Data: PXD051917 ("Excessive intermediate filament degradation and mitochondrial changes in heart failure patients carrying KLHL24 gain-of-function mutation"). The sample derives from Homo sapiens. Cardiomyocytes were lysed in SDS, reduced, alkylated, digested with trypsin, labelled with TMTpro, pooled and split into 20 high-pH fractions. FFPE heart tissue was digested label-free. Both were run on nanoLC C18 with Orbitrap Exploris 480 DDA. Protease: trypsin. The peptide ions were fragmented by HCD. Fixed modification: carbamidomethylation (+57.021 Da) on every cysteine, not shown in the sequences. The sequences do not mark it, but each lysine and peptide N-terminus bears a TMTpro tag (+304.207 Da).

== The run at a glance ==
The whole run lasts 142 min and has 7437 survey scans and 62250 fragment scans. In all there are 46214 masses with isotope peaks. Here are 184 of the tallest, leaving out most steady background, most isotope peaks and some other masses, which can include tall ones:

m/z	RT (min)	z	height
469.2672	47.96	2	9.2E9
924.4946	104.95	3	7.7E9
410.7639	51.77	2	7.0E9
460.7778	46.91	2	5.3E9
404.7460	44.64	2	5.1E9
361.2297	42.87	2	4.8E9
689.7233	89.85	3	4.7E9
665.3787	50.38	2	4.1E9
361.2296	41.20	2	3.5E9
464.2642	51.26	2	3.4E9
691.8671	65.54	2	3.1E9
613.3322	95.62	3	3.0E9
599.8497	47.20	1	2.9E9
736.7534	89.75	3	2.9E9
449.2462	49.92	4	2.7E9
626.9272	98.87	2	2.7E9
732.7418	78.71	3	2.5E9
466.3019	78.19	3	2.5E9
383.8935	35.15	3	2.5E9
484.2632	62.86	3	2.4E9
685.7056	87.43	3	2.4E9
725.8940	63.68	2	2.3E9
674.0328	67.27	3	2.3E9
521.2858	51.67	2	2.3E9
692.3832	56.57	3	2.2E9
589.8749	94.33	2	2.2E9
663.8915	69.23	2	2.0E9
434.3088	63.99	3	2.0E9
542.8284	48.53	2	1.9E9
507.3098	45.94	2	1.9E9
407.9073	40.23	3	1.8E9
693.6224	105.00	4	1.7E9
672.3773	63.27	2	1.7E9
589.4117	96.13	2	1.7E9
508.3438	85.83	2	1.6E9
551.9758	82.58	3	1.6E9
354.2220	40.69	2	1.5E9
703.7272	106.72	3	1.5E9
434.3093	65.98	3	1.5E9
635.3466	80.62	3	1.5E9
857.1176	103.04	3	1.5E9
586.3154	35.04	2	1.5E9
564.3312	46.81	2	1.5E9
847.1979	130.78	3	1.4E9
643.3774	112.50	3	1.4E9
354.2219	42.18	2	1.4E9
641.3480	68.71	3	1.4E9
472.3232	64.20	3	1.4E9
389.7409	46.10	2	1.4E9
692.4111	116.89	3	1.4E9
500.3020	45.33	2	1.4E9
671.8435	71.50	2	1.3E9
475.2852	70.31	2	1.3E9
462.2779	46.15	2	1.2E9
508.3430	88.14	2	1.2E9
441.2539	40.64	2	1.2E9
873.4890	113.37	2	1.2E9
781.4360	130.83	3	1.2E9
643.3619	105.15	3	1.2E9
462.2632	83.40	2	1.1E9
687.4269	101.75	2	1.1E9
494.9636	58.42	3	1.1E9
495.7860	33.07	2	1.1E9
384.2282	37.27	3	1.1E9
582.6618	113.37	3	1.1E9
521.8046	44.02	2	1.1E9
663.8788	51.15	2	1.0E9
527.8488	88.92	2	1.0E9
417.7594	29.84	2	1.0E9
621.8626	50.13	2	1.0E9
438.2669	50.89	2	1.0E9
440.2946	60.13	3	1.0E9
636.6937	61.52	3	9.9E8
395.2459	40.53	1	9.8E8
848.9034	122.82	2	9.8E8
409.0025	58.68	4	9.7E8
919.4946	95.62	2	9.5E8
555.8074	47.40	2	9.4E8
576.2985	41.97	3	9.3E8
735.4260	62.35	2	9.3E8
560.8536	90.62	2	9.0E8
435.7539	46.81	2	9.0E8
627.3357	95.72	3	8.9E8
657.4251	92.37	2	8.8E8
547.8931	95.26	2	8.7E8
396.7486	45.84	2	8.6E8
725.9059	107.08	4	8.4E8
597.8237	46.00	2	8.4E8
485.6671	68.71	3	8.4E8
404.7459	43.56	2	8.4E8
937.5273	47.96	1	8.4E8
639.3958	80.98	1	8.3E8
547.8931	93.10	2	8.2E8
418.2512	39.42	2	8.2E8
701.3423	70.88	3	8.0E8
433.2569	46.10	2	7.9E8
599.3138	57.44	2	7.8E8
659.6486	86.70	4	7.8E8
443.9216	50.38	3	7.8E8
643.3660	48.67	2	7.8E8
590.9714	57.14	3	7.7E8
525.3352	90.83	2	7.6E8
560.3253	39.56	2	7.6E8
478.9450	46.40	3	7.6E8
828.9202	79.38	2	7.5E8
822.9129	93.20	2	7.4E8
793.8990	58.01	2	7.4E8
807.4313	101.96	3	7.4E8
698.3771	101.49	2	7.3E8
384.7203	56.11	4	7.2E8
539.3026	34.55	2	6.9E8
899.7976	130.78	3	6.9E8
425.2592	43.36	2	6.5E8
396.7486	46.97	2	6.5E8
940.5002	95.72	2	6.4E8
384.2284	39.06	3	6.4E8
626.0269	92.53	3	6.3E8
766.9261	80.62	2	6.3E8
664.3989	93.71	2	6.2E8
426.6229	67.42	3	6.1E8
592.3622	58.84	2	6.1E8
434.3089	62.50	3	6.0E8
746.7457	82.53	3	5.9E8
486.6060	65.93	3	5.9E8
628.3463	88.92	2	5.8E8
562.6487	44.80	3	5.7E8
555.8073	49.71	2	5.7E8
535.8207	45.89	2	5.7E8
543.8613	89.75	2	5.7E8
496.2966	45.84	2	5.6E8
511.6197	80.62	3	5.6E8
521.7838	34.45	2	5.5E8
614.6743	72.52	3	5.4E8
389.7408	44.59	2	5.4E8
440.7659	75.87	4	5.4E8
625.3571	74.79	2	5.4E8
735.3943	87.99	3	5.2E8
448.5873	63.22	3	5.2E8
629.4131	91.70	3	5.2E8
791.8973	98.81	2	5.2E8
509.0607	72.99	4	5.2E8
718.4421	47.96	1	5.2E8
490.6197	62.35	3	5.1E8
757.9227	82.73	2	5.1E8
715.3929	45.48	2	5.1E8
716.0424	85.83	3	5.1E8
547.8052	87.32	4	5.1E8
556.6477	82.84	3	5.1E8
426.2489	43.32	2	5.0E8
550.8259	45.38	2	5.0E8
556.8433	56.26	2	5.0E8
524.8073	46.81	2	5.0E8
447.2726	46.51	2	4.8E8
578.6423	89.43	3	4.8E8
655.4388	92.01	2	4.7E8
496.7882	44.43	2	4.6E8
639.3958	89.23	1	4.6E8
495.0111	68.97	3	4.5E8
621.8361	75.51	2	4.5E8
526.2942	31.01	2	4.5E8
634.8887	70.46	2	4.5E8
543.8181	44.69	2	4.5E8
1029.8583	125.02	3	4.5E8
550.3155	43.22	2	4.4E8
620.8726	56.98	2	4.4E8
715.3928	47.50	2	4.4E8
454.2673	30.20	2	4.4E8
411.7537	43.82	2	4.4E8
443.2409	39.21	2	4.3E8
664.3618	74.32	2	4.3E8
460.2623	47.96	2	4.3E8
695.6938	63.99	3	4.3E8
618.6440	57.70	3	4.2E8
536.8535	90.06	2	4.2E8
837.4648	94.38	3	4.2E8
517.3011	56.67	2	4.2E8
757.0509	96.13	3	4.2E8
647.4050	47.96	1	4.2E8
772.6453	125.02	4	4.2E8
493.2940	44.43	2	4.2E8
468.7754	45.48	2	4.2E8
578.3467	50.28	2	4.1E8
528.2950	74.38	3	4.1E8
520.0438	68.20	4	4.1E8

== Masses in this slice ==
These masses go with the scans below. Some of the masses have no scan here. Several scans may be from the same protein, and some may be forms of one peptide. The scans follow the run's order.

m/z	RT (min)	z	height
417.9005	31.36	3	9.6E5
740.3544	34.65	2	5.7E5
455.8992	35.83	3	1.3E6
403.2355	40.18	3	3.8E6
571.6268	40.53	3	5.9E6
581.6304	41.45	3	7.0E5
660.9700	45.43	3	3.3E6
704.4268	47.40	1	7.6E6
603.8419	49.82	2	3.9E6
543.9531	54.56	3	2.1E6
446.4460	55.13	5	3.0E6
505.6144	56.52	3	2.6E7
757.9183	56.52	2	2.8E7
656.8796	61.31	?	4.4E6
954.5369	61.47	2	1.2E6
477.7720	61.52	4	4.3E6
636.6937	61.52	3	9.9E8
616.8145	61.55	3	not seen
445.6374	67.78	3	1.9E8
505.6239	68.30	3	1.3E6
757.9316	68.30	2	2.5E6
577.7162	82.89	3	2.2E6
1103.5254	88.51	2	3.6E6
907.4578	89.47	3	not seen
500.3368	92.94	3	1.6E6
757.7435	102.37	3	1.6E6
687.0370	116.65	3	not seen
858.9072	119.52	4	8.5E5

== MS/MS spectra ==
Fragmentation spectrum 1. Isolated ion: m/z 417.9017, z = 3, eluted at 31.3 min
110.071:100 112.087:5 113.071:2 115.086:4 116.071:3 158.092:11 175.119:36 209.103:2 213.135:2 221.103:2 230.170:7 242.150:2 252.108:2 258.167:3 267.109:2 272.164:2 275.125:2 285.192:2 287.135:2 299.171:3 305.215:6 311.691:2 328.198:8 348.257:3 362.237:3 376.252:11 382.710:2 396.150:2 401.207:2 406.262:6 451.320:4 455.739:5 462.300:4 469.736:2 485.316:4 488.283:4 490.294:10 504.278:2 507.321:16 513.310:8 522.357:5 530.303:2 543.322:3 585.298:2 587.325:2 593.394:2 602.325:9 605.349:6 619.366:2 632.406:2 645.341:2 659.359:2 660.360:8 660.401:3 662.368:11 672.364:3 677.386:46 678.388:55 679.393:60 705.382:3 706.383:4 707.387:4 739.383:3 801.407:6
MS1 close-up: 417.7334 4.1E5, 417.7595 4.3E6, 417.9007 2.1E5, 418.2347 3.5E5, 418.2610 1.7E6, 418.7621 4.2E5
Assigned peaks:
175.119 → y1
488.283 → y4
602.325 → y5
739.383 → y6
376.252 → b1
513.310 → b2
382.710 → b4^2
158.092 → y1-NH3
287.135 → y2-NH3
585.298 → y5-NH3
348.257 → a1
485.316 → a2
299.171 → internal-NAL
110.071 → immonium H
112.087 → immonium R-NH3
305.215 → tag ion
First choice: AHHNALER 98%

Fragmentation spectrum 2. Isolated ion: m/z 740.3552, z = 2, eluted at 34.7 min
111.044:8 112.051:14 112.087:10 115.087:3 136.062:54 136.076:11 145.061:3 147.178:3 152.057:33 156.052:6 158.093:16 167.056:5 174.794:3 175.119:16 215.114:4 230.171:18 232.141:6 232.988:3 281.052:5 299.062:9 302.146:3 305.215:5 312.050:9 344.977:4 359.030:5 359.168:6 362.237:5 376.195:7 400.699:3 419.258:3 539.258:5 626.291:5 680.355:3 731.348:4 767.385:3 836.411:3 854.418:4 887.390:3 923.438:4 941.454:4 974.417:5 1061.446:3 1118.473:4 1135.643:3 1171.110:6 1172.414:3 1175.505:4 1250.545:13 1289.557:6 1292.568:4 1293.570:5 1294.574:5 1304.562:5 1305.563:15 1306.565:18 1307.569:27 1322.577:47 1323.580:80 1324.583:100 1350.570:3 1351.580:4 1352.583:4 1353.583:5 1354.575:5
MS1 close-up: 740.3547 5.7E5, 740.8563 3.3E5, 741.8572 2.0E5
Assigned peaks:
175.119 → y1
232.141 → y2
376.195 → y4
539.258 → y5
626.291 → y6
887.390 → y9
974.417 → y10
1061.446 → y11
1118.473 → y12
362.237 → b1
419.258 → b2
680.355 → b5
767.385 → b6
854.418 → b7
941.454 → b8
158.093 → y1-NH3
215.114 → y2-NH3
302.146 → y3-NH3
359.168 → y4-NH3
836.411 → b7-H2O
923.438 → b8-H2O
731.348 → parent-H2O^2
112.087 → immonium R-NH3
136.076 → immonium Y
305.215 → tag ion
First choice: GGSSSSSSYGSGR 99%

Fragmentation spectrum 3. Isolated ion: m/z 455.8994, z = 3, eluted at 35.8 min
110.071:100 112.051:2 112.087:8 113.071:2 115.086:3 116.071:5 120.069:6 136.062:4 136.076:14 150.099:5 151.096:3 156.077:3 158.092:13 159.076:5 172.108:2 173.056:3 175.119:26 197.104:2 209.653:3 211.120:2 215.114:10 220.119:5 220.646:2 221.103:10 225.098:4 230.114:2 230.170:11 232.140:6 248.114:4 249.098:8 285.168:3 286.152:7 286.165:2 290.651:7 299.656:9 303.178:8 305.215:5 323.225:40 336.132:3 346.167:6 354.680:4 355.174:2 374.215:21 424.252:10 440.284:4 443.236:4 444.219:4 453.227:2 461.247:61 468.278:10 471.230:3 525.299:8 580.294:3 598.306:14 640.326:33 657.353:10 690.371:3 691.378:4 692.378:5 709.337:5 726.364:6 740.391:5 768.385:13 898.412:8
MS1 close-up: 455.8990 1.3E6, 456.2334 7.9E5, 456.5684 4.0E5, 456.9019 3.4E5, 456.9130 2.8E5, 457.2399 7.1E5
Assigned peaks:
175.119 → y1
232.140 → y2
303.178 → y3
374.215 → y4
461.247 → y5
598.306 → y6
299.656 → y6^2
726.364 → y7
898.412 → y9
468.278 → b1
525.299 → b2
640.326 → b3
768.385 → b4
453.227 → b5^2
158.092 → y1-NH3
215.114 → y2-NH3
285.168 → y3-H2O
286.152 → y3-NH3
443.236 → y5-H2O
444.219 → y5-NH3
580.294 → y6-H2O
290.651 → y6-H2O^2
709.337 → y7-NH3
354.680 → y7-H2O^2
355.174 → y7-NH3^2
440.284 → a1
740.391 → a4
159.076 → internal-SA
173.056 → internal-GD
197.104 → internal-HS-CO
225.098 → internal-HS
230.114 → internal-SAA
110.071 → immonium H
112.087 → immonium R-NH3
136.076 → immonium Y
305.215 → tag ion
First choice: YGDQHSAAGR 99%

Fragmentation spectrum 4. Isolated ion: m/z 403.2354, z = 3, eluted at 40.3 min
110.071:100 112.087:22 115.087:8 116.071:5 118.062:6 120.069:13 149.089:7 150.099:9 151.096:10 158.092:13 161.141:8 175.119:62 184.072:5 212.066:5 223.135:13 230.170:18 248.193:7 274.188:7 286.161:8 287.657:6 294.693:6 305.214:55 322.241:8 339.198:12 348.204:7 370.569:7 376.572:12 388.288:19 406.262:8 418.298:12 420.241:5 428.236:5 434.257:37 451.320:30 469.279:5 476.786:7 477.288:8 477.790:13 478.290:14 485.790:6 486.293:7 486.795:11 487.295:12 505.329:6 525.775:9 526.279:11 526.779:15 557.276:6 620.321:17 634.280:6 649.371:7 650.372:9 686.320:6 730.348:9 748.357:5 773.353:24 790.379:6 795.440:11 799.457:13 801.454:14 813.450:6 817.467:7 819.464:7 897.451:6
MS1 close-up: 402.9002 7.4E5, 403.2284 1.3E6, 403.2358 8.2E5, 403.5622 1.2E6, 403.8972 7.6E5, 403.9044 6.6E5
Assigned peaks: nothing assigned
First choice: unidentified

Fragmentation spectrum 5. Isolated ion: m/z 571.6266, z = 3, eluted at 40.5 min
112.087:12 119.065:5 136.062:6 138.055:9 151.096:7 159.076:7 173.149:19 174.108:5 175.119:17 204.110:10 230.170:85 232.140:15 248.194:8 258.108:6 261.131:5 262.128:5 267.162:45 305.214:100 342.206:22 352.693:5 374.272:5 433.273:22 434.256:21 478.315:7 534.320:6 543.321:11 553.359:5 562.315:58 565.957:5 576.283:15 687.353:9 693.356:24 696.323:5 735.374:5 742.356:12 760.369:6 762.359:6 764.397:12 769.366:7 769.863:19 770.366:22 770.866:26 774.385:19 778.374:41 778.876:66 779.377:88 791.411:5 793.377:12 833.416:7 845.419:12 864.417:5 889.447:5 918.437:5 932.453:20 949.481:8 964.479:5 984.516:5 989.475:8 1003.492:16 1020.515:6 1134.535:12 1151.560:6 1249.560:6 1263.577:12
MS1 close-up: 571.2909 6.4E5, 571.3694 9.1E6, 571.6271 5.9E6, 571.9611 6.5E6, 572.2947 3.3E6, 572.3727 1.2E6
Assigned peaks:
175.119 → y1
232.140 → y2
352.693 → y6^2
791.411 → y7
949.481 → y9
1020.515 → y10
1151.560 → y11
576.283 → y11^2
433.273 → b1
562.315 → b2
693.356 → b3
764.397 → b4
687.353 → y6-NH3
774.385 → y7-NH3
845.419 → y8-NH3
932.453 → y9-NH3
1003.492 → y10-NH3
1134.535 → y11-NH3
1263.577 → y12-NH3
833.416 → b5-H2O
534.320 → a2
565.957 → parent-NH3^3
112.087 → immonium R-NH3
305.214 → tag ion
First choice: QEMASASSSQR(+14.02)GR 85%

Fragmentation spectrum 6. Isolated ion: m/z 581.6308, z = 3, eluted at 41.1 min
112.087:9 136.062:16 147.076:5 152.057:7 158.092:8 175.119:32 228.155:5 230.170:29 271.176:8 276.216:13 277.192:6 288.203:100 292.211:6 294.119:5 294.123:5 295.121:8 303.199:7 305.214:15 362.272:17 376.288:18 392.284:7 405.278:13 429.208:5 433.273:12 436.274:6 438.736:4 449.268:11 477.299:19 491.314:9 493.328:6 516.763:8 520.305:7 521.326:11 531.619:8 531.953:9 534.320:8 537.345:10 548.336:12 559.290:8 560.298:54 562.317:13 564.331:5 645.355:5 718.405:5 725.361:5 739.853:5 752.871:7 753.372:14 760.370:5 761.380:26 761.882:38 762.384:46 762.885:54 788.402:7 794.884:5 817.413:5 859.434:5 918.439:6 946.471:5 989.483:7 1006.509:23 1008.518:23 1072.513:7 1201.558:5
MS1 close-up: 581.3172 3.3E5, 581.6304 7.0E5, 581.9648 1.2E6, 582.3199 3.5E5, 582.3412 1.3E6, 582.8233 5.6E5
Assigned peaks:
175.119 → y1
438.736 → y8^2
433.273 → b1
562.317 → b2
158.092 → y1-NH3
788.402 → y7-NH3
859.434 → y8-NH3
946.471 → y9-NH3
645.355 → b3-CH4SO
762.384 → b4-H2O
405.278 → a1
534.320 → a2
560.298 → parent-CH4SO^3
112.087 → immonium R-NH3
305.214 → tag ion
First choice: QEM(+15.99)ASASSSQR(+28.03)GR 35%

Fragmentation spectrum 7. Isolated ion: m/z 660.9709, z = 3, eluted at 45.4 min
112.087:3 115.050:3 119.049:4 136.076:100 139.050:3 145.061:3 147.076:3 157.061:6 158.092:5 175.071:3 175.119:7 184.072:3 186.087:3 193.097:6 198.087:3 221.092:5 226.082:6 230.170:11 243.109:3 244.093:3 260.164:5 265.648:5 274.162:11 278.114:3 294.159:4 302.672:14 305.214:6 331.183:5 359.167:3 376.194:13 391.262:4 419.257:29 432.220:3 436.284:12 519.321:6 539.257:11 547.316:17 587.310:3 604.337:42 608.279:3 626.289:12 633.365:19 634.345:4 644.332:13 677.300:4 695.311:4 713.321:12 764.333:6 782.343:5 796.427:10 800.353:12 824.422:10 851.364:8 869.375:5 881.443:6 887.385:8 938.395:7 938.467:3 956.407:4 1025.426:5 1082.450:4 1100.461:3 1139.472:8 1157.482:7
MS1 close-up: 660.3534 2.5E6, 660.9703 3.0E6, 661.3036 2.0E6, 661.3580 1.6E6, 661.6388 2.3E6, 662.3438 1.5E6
Assigned peaks:
175.119 → y1
376.194 → y4
539.257 → y5
626.289 → y6
713.321 → y7
800.353 → y8
887.385 → y9
956.407 → y10
1100.461 → y12
1157.482 → y13
419.257 → b1
547.316 → b2
604.337 → b3
824.422 → b5
881.443 → b6
938.467 → b7
158.092 → y1-NH3
359.167 → y4-NH3
608.279 → y6-H2O
695.311 → y7-H2O
782.343 → y8-H2O
869.375 → y9-H2O
938.395 → y10-H2O
1025.426 → y11-H2O
1082.450 → y12-H2O
1139.472 → y13-H2O
587.310 → b3-NH3
644.332 → b4-NH3
391.262 → a1
519.321 → a2
796.427 → a5
115.050 → internal-GG
139.050 → internal-SS(-18.01)-H2O
145.061 → internal-GS
147.076 → internal-SS-CO
157.061 → internal-SS(-18.01)
175.071 → internal-SS
186.087 → internal-QG
193.097 → internal-GY-CO
221.092 → internal-GY
226.082 → internal-SS(-18.01)S-H2O
243.109 → internal-QGG
244.093 → internal-SS(-18.01)S
278.114 → internal-GGY
112.087 → immonium R-NH3
136.076 → immonium Y
305.214 → tag ion
First choice: NQGGYGGSS(-18.01)SSSSYGSGR 25%; else NQGGYGGSSS(-18.01)SSSYGSGR 25%; else NQGGYGGSSSS(-18.01)SSYGSGR 25%; else NQGGYGGSSSSS(-18.01)SYGSGR 15%
The peaks do not settle the modification site.

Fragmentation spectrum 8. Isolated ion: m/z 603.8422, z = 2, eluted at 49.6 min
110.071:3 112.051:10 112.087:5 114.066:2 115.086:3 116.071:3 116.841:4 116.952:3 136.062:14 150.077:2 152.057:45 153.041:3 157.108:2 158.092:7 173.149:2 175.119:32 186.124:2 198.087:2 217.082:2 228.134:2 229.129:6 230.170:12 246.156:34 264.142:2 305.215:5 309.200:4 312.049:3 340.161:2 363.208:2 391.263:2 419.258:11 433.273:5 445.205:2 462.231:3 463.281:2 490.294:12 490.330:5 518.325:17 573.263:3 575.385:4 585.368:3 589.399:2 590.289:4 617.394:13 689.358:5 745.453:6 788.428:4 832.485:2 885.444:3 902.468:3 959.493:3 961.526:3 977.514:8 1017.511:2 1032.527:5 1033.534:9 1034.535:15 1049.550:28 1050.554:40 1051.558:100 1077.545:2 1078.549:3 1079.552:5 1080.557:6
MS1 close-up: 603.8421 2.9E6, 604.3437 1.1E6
Assigned peaks:
175.119 → y1
246.156 → y2
462.231 → y4
590.289 → y5
689.358 → y6
788.428 → y7
419.258 → b1
518.325 → b2
617.394 → b3
745.453 → b4
832.485 → b5
961.526 → b6
157.108 → y1-H2O
158.092 → y1-NH3
229.129 → y2-NH3
445.205 → y4-NH3
573.263 → y5-NH3
391.263 → a1
490.330 → a2
589.399 → a3
112.087 → immonium R-NH3
305.215 → tag ion
First choice: NVVQSEAR 99%

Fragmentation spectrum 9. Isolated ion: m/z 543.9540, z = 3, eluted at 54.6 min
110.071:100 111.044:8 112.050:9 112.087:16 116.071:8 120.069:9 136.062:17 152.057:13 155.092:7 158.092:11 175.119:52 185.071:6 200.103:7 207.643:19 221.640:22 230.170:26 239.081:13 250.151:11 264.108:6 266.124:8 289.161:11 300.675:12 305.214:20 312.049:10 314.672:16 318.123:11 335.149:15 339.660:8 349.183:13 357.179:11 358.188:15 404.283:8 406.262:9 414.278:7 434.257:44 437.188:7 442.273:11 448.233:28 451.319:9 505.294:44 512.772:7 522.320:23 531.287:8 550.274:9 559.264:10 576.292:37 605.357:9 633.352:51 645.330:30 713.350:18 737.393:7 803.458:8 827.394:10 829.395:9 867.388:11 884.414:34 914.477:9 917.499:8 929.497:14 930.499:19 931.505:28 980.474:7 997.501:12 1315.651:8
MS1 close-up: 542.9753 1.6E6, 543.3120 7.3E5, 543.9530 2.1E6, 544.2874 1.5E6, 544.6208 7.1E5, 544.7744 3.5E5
Assigned peaks:
175.119 → y1
335.149 → y2
448.233 → y3
576.292 → y4
713.350 → y5
357.179 → y5^2
827.394 → y6
884.414 → y7
997.501 → y8
434.257 → b1
505.294 → b2
633.352 → b3
803.458 → b5
917.499 → b6
158.092 → y1-NH3
318.123 → y2-NH3
559.264 → y4-NH3
867.388 → y7-NH3
980.474 → y8-NH3
406.262 → a1
605.357 → a3
200.103 → internal-AQ
266.124 → internal-HQ
437.188 → internal-GNHQ
110.071 → immonium H
112.087 → immonium R-NH3
305.214 → tag ion
First choice: EAQLGNHQICR 99%

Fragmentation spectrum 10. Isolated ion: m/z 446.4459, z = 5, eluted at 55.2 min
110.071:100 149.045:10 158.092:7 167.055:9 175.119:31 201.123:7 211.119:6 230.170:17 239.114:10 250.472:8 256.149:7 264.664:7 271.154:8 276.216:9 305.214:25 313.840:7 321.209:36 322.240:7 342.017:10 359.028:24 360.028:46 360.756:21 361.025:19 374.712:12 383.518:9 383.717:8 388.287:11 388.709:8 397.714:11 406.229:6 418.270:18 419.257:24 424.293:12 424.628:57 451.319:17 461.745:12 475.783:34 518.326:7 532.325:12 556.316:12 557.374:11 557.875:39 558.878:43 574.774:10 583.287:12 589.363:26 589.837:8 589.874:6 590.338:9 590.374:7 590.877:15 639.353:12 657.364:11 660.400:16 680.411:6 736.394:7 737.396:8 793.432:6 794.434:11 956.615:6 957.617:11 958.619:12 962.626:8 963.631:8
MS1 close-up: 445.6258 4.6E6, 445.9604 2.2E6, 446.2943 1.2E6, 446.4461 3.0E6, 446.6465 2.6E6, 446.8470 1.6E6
Assigned peaks:
175.119 → y1
360.756 → y3^2
418.270 → y4^2
475.783 → y5^2
532.325 → y6^2
589.837 → y7^2
419.257 → b1
556.316 → b2
657.364 → b3
397.714 → b4^2
461.745 → b5^2
583.287 → b7^2
158.092 → y1-NH3
639.353 → b3-H2O
388.709 → b4-H2O^2
574.774 → b7-NH3^2
110.071 → immonium H
305.214 → tag ion
590.338 → y7^2 M+1
First choice: NHTHQQDIDDLKR 99%

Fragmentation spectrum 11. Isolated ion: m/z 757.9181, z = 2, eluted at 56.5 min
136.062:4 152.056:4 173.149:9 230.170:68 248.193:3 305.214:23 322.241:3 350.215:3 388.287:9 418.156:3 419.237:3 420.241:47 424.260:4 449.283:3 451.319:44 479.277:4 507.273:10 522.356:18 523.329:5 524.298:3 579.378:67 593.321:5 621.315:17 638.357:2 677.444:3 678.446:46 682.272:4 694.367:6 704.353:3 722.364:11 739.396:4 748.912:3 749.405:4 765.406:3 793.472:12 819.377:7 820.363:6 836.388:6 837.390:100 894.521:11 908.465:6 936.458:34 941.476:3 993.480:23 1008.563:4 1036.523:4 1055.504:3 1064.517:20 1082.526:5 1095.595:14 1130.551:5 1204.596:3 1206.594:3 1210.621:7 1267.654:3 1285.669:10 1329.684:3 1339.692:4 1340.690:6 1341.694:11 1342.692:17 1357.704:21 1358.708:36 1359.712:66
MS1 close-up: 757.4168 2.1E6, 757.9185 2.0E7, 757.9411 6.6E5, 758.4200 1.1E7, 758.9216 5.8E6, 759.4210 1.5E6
Assigned peaks:
451.319 → y1
522.356 → y2
579.378 → y3
678.446 → y4
793.472 → y5
894.521 → y6
1008.563 → y7
1095.595 → y8
420.241 → b1
507.273 → b2
621.315 → b3
722.364 → b4
837.390 → b5
936.458 → b6
993.480 → b7
1064.517 → b8
704.353 → b4-H2O
819.377 → b5-H2O
820.363 → b5-NH3
479.277 → a2
593.321 → a3
694.367 → a4
908.465 → a6
1036.523 → a8
748.912 → parent-H2O^2
749.405 → parent-NH3^2
418.156 → internal-SNTD
305.214 → tag ion
First choice: DSNTDVGAK 99%

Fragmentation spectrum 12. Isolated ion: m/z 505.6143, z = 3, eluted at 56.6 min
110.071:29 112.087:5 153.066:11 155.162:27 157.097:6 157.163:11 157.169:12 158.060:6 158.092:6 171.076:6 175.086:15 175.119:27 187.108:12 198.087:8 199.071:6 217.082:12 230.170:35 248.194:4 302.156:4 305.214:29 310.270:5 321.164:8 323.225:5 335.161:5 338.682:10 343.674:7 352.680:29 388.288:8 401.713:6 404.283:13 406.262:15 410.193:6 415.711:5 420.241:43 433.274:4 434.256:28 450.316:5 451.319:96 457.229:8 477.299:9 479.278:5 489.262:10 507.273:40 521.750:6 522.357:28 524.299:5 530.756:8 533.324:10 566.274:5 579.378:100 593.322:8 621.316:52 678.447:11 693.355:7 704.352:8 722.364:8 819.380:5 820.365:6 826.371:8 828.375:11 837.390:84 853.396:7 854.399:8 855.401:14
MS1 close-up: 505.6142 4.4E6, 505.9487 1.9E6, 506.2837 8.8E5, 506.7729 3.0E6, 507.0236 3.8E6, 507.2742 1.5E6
The same neutral mass as scan 11, at another charge and at about the same time. The peaks in common include scan 11's b2, b3, b4, b5, y1, y2, y3 and y4.
Assigned peaks:
451.319 → y1
522.357 → y2
579.378 → y3
678.447 → y4
420.241 → b1
507.273 → b2
621.316 → b3
722.364 → b4
837.390 → b5
489.262 → b2-H2O
704.352 → b4-H2O
819.380 → b5-H2O
820.365 → b5-NH3
479.278 → a2
593.322 → a3
157.097 → internal-VG
199.071 → internal-TD-H2O
217.082 → internal-TD
305.214 → tag ion
First choice: DSNTDVGAK 99%

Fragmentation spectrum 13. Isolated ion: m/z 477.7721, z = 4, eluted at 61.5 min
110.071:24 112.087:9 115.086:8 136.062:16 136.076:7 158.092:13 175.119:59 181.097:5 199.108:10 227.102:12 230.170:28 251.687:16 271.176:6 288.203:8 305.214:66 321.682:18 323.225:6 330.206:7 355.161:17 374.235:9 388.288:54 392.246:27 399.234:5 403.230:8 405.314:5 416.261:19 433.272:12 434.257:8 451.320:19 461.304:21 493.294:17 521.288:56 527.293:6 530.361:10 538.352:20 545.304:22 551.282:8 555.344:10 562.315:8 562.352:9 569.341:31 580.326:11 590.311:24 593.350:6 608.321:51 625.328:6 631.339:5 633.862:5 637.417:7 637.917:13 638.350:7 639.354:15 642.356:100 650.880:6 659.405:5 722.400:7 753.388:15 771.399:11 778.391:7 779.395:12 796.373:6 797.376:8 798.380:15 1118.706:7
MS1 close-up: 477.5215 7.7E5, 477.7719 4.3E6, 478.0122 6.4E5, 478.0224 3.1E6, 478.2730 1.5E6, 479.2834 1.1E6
Assigned peaks:
175.119 → y1
288.203 → y2
416.261 → y3
545.304 → y4
642.356 → y5
321.682 → y5^2
771.399 → y6
650.880 → y8^2
434.257 → y8^3
392.246 → b1
521.288 → b2
608.321 → b3
569.341 → b5^2
633.862 → b6^2
158.092 → y1-NH3
271.176 → y2-NH3
399.234 → y3-NH3
527.293 → y4-H2O
625.328 → y5-NH3
753.388 → y6-H2O
593.350 → y7-H2O^2
590.311 → b3-H2O
493.294 → a2
580.326 → a3
199.108 → internal-EP-CO
227.102 → internal-EP
355.161 → internal-PEQ
530.361 → internal-PK
562.352 → internal-KE
659.405 → internal-PKE
112.087 → immonium R-NH3
305.214 → tag ion
First choice: SESPKEPEQLR 99%

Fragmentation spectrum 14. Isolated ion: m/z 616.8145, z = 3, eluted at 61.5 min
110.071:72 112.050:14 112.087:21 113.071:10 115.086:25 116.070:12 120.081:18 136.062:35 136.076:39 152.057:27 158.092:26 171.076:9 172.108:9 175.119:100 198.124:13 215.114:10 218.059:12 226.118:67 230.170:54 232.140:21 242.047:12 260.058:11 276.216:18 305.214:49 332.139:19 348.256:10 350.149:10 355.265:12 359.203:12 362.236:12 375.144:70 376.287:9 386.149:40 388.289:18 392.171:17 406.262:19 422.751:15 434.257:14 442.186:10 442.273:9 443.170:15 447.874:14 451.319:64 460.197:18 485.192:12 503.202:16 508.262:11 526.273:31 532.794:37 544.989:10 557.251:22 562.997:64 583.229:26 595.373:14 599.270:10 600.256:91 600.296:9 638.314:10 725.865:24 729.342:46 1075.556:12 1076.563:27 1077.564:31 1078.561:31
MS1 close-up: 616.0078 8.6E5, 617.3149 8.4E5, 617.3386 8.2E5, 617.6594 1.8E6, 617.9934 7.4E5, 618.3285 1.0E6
Assigned peaks: nothing assigned
First choice: no peptide assigned

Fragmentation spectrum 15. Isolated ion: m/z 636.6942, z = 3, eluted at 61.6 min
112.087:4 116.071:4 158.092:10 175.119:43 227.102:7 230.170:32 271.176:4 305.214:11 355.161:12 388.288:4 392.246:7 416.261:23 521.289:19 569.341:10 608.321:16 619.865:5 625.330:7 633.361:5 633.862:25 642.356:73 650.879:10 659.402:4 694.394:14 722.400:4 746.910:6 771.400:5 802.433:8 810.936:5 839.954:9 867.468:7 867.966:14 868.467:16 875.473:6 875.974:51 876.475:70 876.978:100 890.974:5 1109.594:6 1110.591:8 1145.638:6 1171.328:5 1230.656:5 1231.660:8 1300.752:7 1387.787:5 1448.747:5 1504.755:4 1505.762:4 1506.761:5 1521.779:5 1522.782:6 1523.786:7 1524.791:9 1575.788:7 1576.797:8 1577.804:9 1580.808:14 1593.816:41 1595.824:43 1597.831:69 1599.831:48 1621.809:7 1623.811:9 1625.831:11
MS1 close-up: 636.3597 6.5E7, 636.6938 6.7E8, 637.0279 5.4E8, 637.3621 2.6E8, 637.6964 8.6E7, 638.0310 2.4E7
The same neutral mass as scan 13, in a different charge state and at about the same time. The peaks in common include that scan's b3, b5^2, b6^2, y1, y3, y5, y6 and y8^2.
Assigned peaks:
175.119 → y1
416.261 → y3
642.356 → y5
771.400 → y6
1300.752 → y8
650.879 → y8^2
1387.787 → y9
694.394 → y9^2
392.246 → b1
521.289 → b2
608.321 → b3
569.341 → b5^2
633.862 → b6^2
746.910 → b8^2
810.936 → b9^2
158.092 → y1-NH3
271.176 → y2-NH3
625.330 → y5-NH3
802.433 → b9-NH3^2
355.161 → internal-PEQ
659.402 → internal-PKE
112.087 → immonium R-NH3
305.214 → tag ion
First choice: SESPKEPEQLR 99%

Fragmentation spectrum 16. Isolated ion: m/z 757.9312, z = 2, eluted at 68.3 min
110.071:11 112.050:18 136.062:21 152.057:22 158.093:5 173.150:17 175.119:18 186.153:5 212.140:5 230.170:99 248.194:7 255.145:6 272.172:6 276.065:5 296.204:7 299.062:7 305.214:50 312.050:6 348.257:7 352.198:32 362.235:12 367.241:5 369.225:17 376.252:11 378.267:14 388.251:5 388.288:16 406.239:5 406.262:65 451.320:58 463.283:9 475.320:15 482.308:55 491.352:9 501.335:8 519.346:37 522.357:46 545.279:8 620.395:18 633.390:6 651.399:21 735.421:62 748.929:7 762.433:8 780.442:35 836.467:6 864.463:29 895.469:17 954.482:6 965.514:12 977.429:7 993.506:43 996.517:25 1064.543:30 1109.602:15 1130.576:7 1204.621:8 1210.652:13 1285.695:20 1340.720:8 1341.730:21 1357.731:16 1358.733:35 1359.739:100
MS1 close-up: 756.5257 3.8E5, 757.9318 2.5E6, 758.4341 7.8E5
Assigned peaks:
451.320 → y1
522.357 → y2
651.399 → y3
780.442 → y4
895.469 → y5
996.517 → y6
1109.602 → y7
406.262 → b1
519.346 → b2
620.395 → b3
735.421 → b4
864.463 → b5
993.506 → b6
1064.543 → b7
633.390 → y3-H2O
762.433 → y4-H2O
501.335 → b2-H2O
378.267 → a1
491.352 → a2
836.467 → a5
965.514 → a6
748.929 → parent-H2O^2
305.214 → tag ion
First choice: TLTDEEAK 99%

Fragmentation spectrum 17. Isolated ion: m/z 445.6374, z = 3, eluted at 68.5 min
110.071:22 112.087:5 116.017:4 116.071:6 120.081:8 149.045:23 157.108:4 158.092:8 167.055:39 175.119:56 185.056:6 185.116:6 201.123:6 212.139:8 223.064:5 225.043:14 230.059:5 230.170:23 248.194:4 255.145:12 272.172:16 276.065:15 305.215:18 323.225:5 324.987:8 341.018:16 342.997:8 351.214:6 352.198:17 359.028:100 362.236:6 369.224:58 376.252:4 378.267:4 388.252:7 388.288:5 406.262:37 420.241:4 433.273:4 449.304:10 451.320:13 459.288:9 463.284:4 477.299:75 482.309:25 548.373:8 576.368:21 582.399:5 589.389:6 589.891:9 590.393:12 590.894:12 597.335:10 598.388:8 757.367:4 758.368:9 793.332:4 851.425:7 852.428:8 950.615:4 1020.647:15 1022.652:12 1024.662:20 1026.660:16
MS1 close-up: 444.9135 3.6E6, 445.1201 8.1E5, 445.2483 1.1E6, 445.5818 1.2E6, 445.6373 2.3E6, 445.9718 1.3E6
Assigned peaks: nothing assigned
First choice: not identified
A peptide near this m/z would explain some peaks: TAVCDIPPR [z=3] - y1 175.119, y2 272.172, y3 369.224, b2 477.299, y4 482.309, b3 576.368, y5 597.335, y6 757.367, b5 851.425

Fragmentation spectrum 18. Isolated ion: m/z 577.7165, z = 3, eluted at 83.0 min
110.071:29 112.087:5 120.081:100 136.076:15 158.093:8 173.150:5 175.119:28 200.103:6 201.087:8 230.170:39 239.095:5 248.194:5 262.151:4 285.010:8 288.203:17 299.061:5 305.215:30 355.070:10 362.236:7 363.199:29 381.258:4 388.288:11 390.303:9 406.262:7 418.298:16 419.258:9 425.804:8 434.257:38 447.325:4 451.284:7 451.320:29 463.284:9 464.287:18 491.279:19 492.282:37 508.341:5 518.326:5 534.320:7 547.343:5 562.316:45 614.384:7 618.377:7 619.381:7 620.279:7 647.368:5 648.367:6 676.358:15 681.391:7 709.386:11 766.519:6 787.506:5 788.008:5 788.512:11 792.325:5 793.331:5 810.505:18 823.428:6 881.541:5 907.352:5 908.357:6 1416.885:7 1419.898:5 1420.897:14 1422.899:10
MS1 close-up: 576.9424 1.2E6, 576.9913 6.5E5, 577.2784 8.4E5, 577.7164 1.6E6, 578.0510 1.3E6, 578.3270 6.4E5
Assigned peaks:
451.320 → y1
614.384 → y2
810.505 → y4
881.541 → y5
418.298 → b1
425.804 → b2^2
390.303 → a1
136.076 → immonium Y
305.215 → tag ion
First choice: IKAPVYK 70%

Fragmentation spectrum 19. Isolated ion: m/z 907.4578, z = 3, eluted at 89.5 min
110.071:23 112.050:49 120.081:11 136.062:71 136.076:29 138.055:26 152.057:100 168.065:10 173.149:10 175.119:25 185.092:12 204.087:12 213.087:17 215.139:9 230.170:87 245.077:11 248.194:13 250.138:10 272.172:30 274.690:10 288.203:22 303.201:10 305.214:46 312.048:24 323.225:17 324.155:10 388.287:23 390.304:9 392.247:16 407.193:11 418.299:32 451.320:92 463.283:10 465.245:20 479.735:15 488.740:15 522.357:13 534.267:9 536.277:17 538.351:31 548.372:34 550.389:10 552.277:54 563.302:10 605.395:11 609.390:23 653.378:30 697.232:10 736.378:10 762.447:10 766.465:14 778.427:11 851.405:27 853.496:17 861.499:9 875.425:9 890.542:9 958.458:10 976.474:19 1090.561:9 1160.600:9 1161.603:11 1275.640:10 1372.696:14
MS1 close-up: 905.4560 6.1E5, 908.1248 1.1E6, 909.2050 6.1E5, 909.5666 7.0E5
Assigned peaks:
451.320 → y1
538.351 → y2
653.378 → y3
766.465 → y4
853.496 → y5
1275.640 → y9
1372.696 → y10
465.245 → b1
552.277 → b2
875.425 → b5
976.474 → b6
1160.600 → b8
534.267 → b2-H2O
958.458 → b6-H2O
324.155 → internal-PPE
136.076 → immonium Y
305.214 → tag ion
1161.603 → b8 M+1
First choice: CSPPETLASTPDSGYSIDSK 99%

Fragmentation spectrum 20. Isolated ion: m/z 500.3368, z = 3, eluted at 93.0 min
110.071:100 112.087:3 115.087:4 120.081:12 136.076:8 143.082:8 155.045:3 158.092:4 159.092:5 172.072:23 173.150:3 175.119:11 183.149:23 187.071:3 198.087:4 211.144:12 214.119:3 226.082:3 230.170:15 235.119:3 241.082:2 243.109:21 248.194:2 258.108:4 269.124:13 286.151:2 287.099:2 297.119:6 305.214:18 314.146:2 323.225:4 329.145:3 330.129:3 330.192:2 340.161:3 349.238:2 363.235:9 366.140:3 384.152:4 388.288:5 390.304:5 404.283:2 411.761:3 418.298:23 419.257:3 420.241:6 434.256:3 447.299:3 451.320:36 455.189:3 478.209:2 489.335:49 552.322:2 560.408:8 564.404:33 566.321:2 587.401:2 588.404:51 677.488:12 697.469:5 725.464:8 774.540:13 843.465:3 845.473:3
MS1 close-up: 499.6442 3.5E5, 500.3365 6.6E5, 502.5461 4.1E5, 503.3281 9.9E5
Assigned peaks:
451.320 → y1
564.404 → y2
677.488 → y3
774.540 → y4
418.298 → b1
489.335 → b2
588.404 → b3
725.464 → b4
363.235 → b4^2
411.761 → b5^2
390.304 → a1
560.408 → a3
697.469 → a4
183.149 → internal-PL-CO
211.144 → internal-PL
235.119 → internal-HP
110.071 → immonium H
305.214 → tag ion
First choice: LAVHPLLK 99%

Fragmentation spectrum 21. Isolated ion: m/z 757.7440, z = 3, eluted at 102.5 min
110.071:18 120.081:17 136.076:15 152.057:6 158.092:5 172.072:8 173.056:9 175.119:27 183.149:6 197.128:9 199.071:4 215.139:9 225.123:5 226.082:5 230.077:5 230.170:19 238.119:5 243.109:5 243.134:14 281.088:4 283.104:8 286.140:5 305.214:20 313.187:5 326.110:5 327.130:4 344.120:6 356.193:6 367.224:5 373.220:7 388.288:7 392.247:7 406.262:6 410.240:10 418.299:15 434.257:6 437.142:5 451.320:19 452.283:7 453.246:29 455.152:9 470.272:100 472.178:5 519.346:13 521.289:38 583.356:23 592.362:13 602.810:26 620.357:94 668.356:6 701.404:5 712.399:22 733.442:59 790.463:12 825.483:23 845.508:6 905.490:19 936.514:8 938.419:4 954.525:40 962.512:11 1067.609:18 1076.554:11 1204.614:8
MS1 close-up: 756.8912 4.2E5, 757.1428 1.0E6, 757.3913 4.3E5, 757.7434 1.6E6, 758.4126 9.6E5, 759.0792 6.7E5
Assigned peaks:
175.119 → y1
373.220 → y3
470.272 → y4
583.356 → y5
712.399 → y6
825.483 → y7
954.525 → y8
1067.609 → y9
392.247 → b1
521.289 → b2
620.357 → b3
733.442 → b4
790.463 → b5
905.490 → b6
962.512 → b7
1076.554 → b8
1204.614 → b9
158.092 → y1-NH3
356.193 → y3-NH3
453.246 → y4-NH3
936.514 → y8-H2O
592.362 → a3
172.072 → internal-GN
173.056 → internal-GD
215.139 → internal-IE-CO
225.123 → internal-IE-H2O
230.077 → internal-GDG
243.109 → internal-NQ
243.134 → internal-IE
286.140 → internal-IGD
344.120 → internal-GDGN
305.214 → tag ion
First choice: SEVIGDGNQIEIEIPPTR 99%

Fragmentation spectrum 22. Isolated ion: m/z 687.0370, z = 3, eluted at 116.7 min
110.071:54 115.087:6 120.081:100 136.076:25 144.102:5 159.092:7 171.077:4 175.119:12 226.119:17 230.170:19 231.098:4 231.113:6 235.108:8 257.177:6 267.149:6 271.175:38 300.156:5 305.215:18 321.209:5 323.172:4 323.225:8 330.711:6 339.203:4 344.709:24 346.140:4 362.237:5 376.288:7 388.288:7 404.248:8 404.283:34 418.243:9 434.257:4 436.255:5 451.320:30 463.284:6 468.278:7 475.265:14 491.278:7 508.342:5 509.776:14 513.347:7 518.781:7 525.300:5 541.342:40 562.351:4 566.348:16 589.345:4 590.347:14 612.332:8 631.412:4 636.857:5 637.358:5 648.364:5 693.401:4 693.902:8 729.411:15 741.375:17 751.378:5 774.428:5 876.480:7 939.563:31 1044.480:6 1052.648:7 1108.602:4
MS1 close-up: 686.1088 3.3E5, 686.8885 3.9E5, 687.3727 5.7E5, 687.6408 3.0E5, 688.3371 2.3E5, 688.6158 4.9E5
Assigned peaks:
451.320 → y1
566.348 → y2
729.411 → y3
876.480 → y4
404.283 → b1
541.342 → b2
271.175 → b2^2
344.709 → b3^2
418.243 → b4^2
475.265 → b5^2
518.781 → b6^2
509.776 → b6-H2O^2
376.288 → a1
513.347 → a2
235.108 → internal-SF
110.071 → immonium H
120.081 → immonium F
136.076 → immonium Y
305.215 → tag ion
First choice: VHFFNSFFYDK 99%

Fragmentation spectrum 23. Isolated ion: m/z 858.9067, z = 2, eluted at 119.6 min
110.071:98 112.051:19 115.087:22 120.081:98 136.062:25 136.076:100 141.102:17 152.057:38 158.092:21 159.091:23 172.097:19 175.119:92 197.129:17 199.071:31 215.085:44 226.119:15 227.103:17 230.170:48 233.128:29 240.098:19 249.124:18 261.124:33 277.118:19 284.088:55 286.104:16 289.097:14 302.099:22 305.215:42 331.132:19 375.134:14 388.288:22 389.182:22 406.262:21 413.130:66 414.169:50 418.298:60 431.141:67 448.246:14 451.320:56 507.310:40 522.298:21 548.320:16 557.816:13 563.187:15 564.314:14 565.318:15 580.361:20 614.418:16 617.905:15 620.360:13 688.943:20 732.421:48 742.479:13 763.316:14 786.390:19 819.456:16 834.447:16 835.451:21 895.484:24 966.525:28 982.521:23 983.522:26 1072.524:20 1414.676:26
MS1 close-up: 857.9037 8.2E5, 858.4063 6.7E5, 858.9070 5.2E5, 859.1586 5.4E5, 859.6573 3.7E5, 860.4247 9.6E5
Assigned peaks: nothing assigned
First choice: no confident match

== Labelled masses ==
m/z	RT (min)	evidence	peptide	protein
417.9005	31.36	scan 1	AHHNALER	MAX
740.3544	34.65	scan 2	GGSSSSSSYGSGR	HNRNPA1 (or a close relative)
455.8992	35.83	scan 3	YGDQHSAAGR	FRYL
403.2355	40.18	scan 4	no label	-
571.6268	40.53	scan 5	QEMASASSSQR(+14.02)GR	HNRNPA1 (or a close relative)
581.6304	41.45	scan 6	QEM(+15.99)ASASSSQR(+28.03)GR (only a guess)	HNRNPA1 (or a close relative), if the peptide is right
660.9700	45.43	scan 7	NQGGYGGSS(-18.01)SSSSYGSGR (site uncertain)	HNRNPA1 (or a close relative)
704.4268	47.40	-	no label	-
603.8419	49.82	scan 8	NVVQSEAR	METTL13
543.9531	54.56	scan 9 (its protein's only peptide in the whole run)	EAQLGNHQICR	TTC17 (rests on one peptide)
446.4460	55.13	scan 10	NHTHQQDIDDLKR	MAX
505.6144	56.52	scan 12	DSNTDVGAK	FARSB
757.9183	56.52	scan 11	DSNTDVGAK	FARSB
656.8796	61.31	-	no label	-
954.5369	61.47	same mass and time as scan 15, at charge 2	SESPKEPEQLR	HNRNPA1 (or a close relative)
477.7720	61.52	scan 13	SESPKEPEQLR	HNRNPA1 (or a close relative)
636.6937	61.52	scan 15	SESPKEPEQLR	HNRNPA1 (or a close relative)
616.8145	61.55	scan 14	no label	-
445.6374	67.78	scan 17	no label	-
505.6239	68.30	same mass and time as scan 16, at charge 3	TLTDEEAK	FRYL
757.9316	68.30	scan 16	TLTDEEAK	FRYL
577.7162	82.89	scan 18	IKAPVYK (uncertain)	FARSB, if the peptide is right
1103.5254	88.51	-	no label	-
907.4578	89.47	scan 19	CSPPETLASTPDSGYSIDSK	FRYL
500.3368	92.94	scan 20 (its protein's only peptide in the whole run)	LAVHPLLK	SRFBP1 (rests on one peptide)
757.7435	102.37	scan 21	SEVIGDGNQIEIEIPPTR	FARSB
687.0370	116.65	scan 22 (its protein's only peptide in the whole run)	VHFFNSFFYDK	SENP3 (rests on one peptide)
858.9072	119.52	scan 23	no label	-

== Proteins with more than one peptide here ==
- Scans 1 and 10: 2 peptides of Protein max (MAX, P61244). These scans cover residues 26-33 and 78-90 of its 160 residues.
- Scans 2, 5, 7, 13 and 15: 4 peptides of Heterogeneous nuclear ribonucleoprotein A1 (HNRNPA1, P09651). These scans cover residues 4-14, 184-196 and 353-370 of its 372 residues. Each could also come from a close relative. Scan 6 may belong here too.
- Scans 3, 16 and 19: 3 peptides of Protein furry homolog-like (FRYL, O94915). These scans cover residues 493-500, 888-907 and 2309-2318 of its 3013 residues.
- Scans 11, 12 and 21: 2 peptides of Phenylalanine--tRNA ligase beta subunit (FARSB, Q9NSD9). These scans cover residues 338-355 and 484-492 of its 589 residues. Scan 18 may belong here too.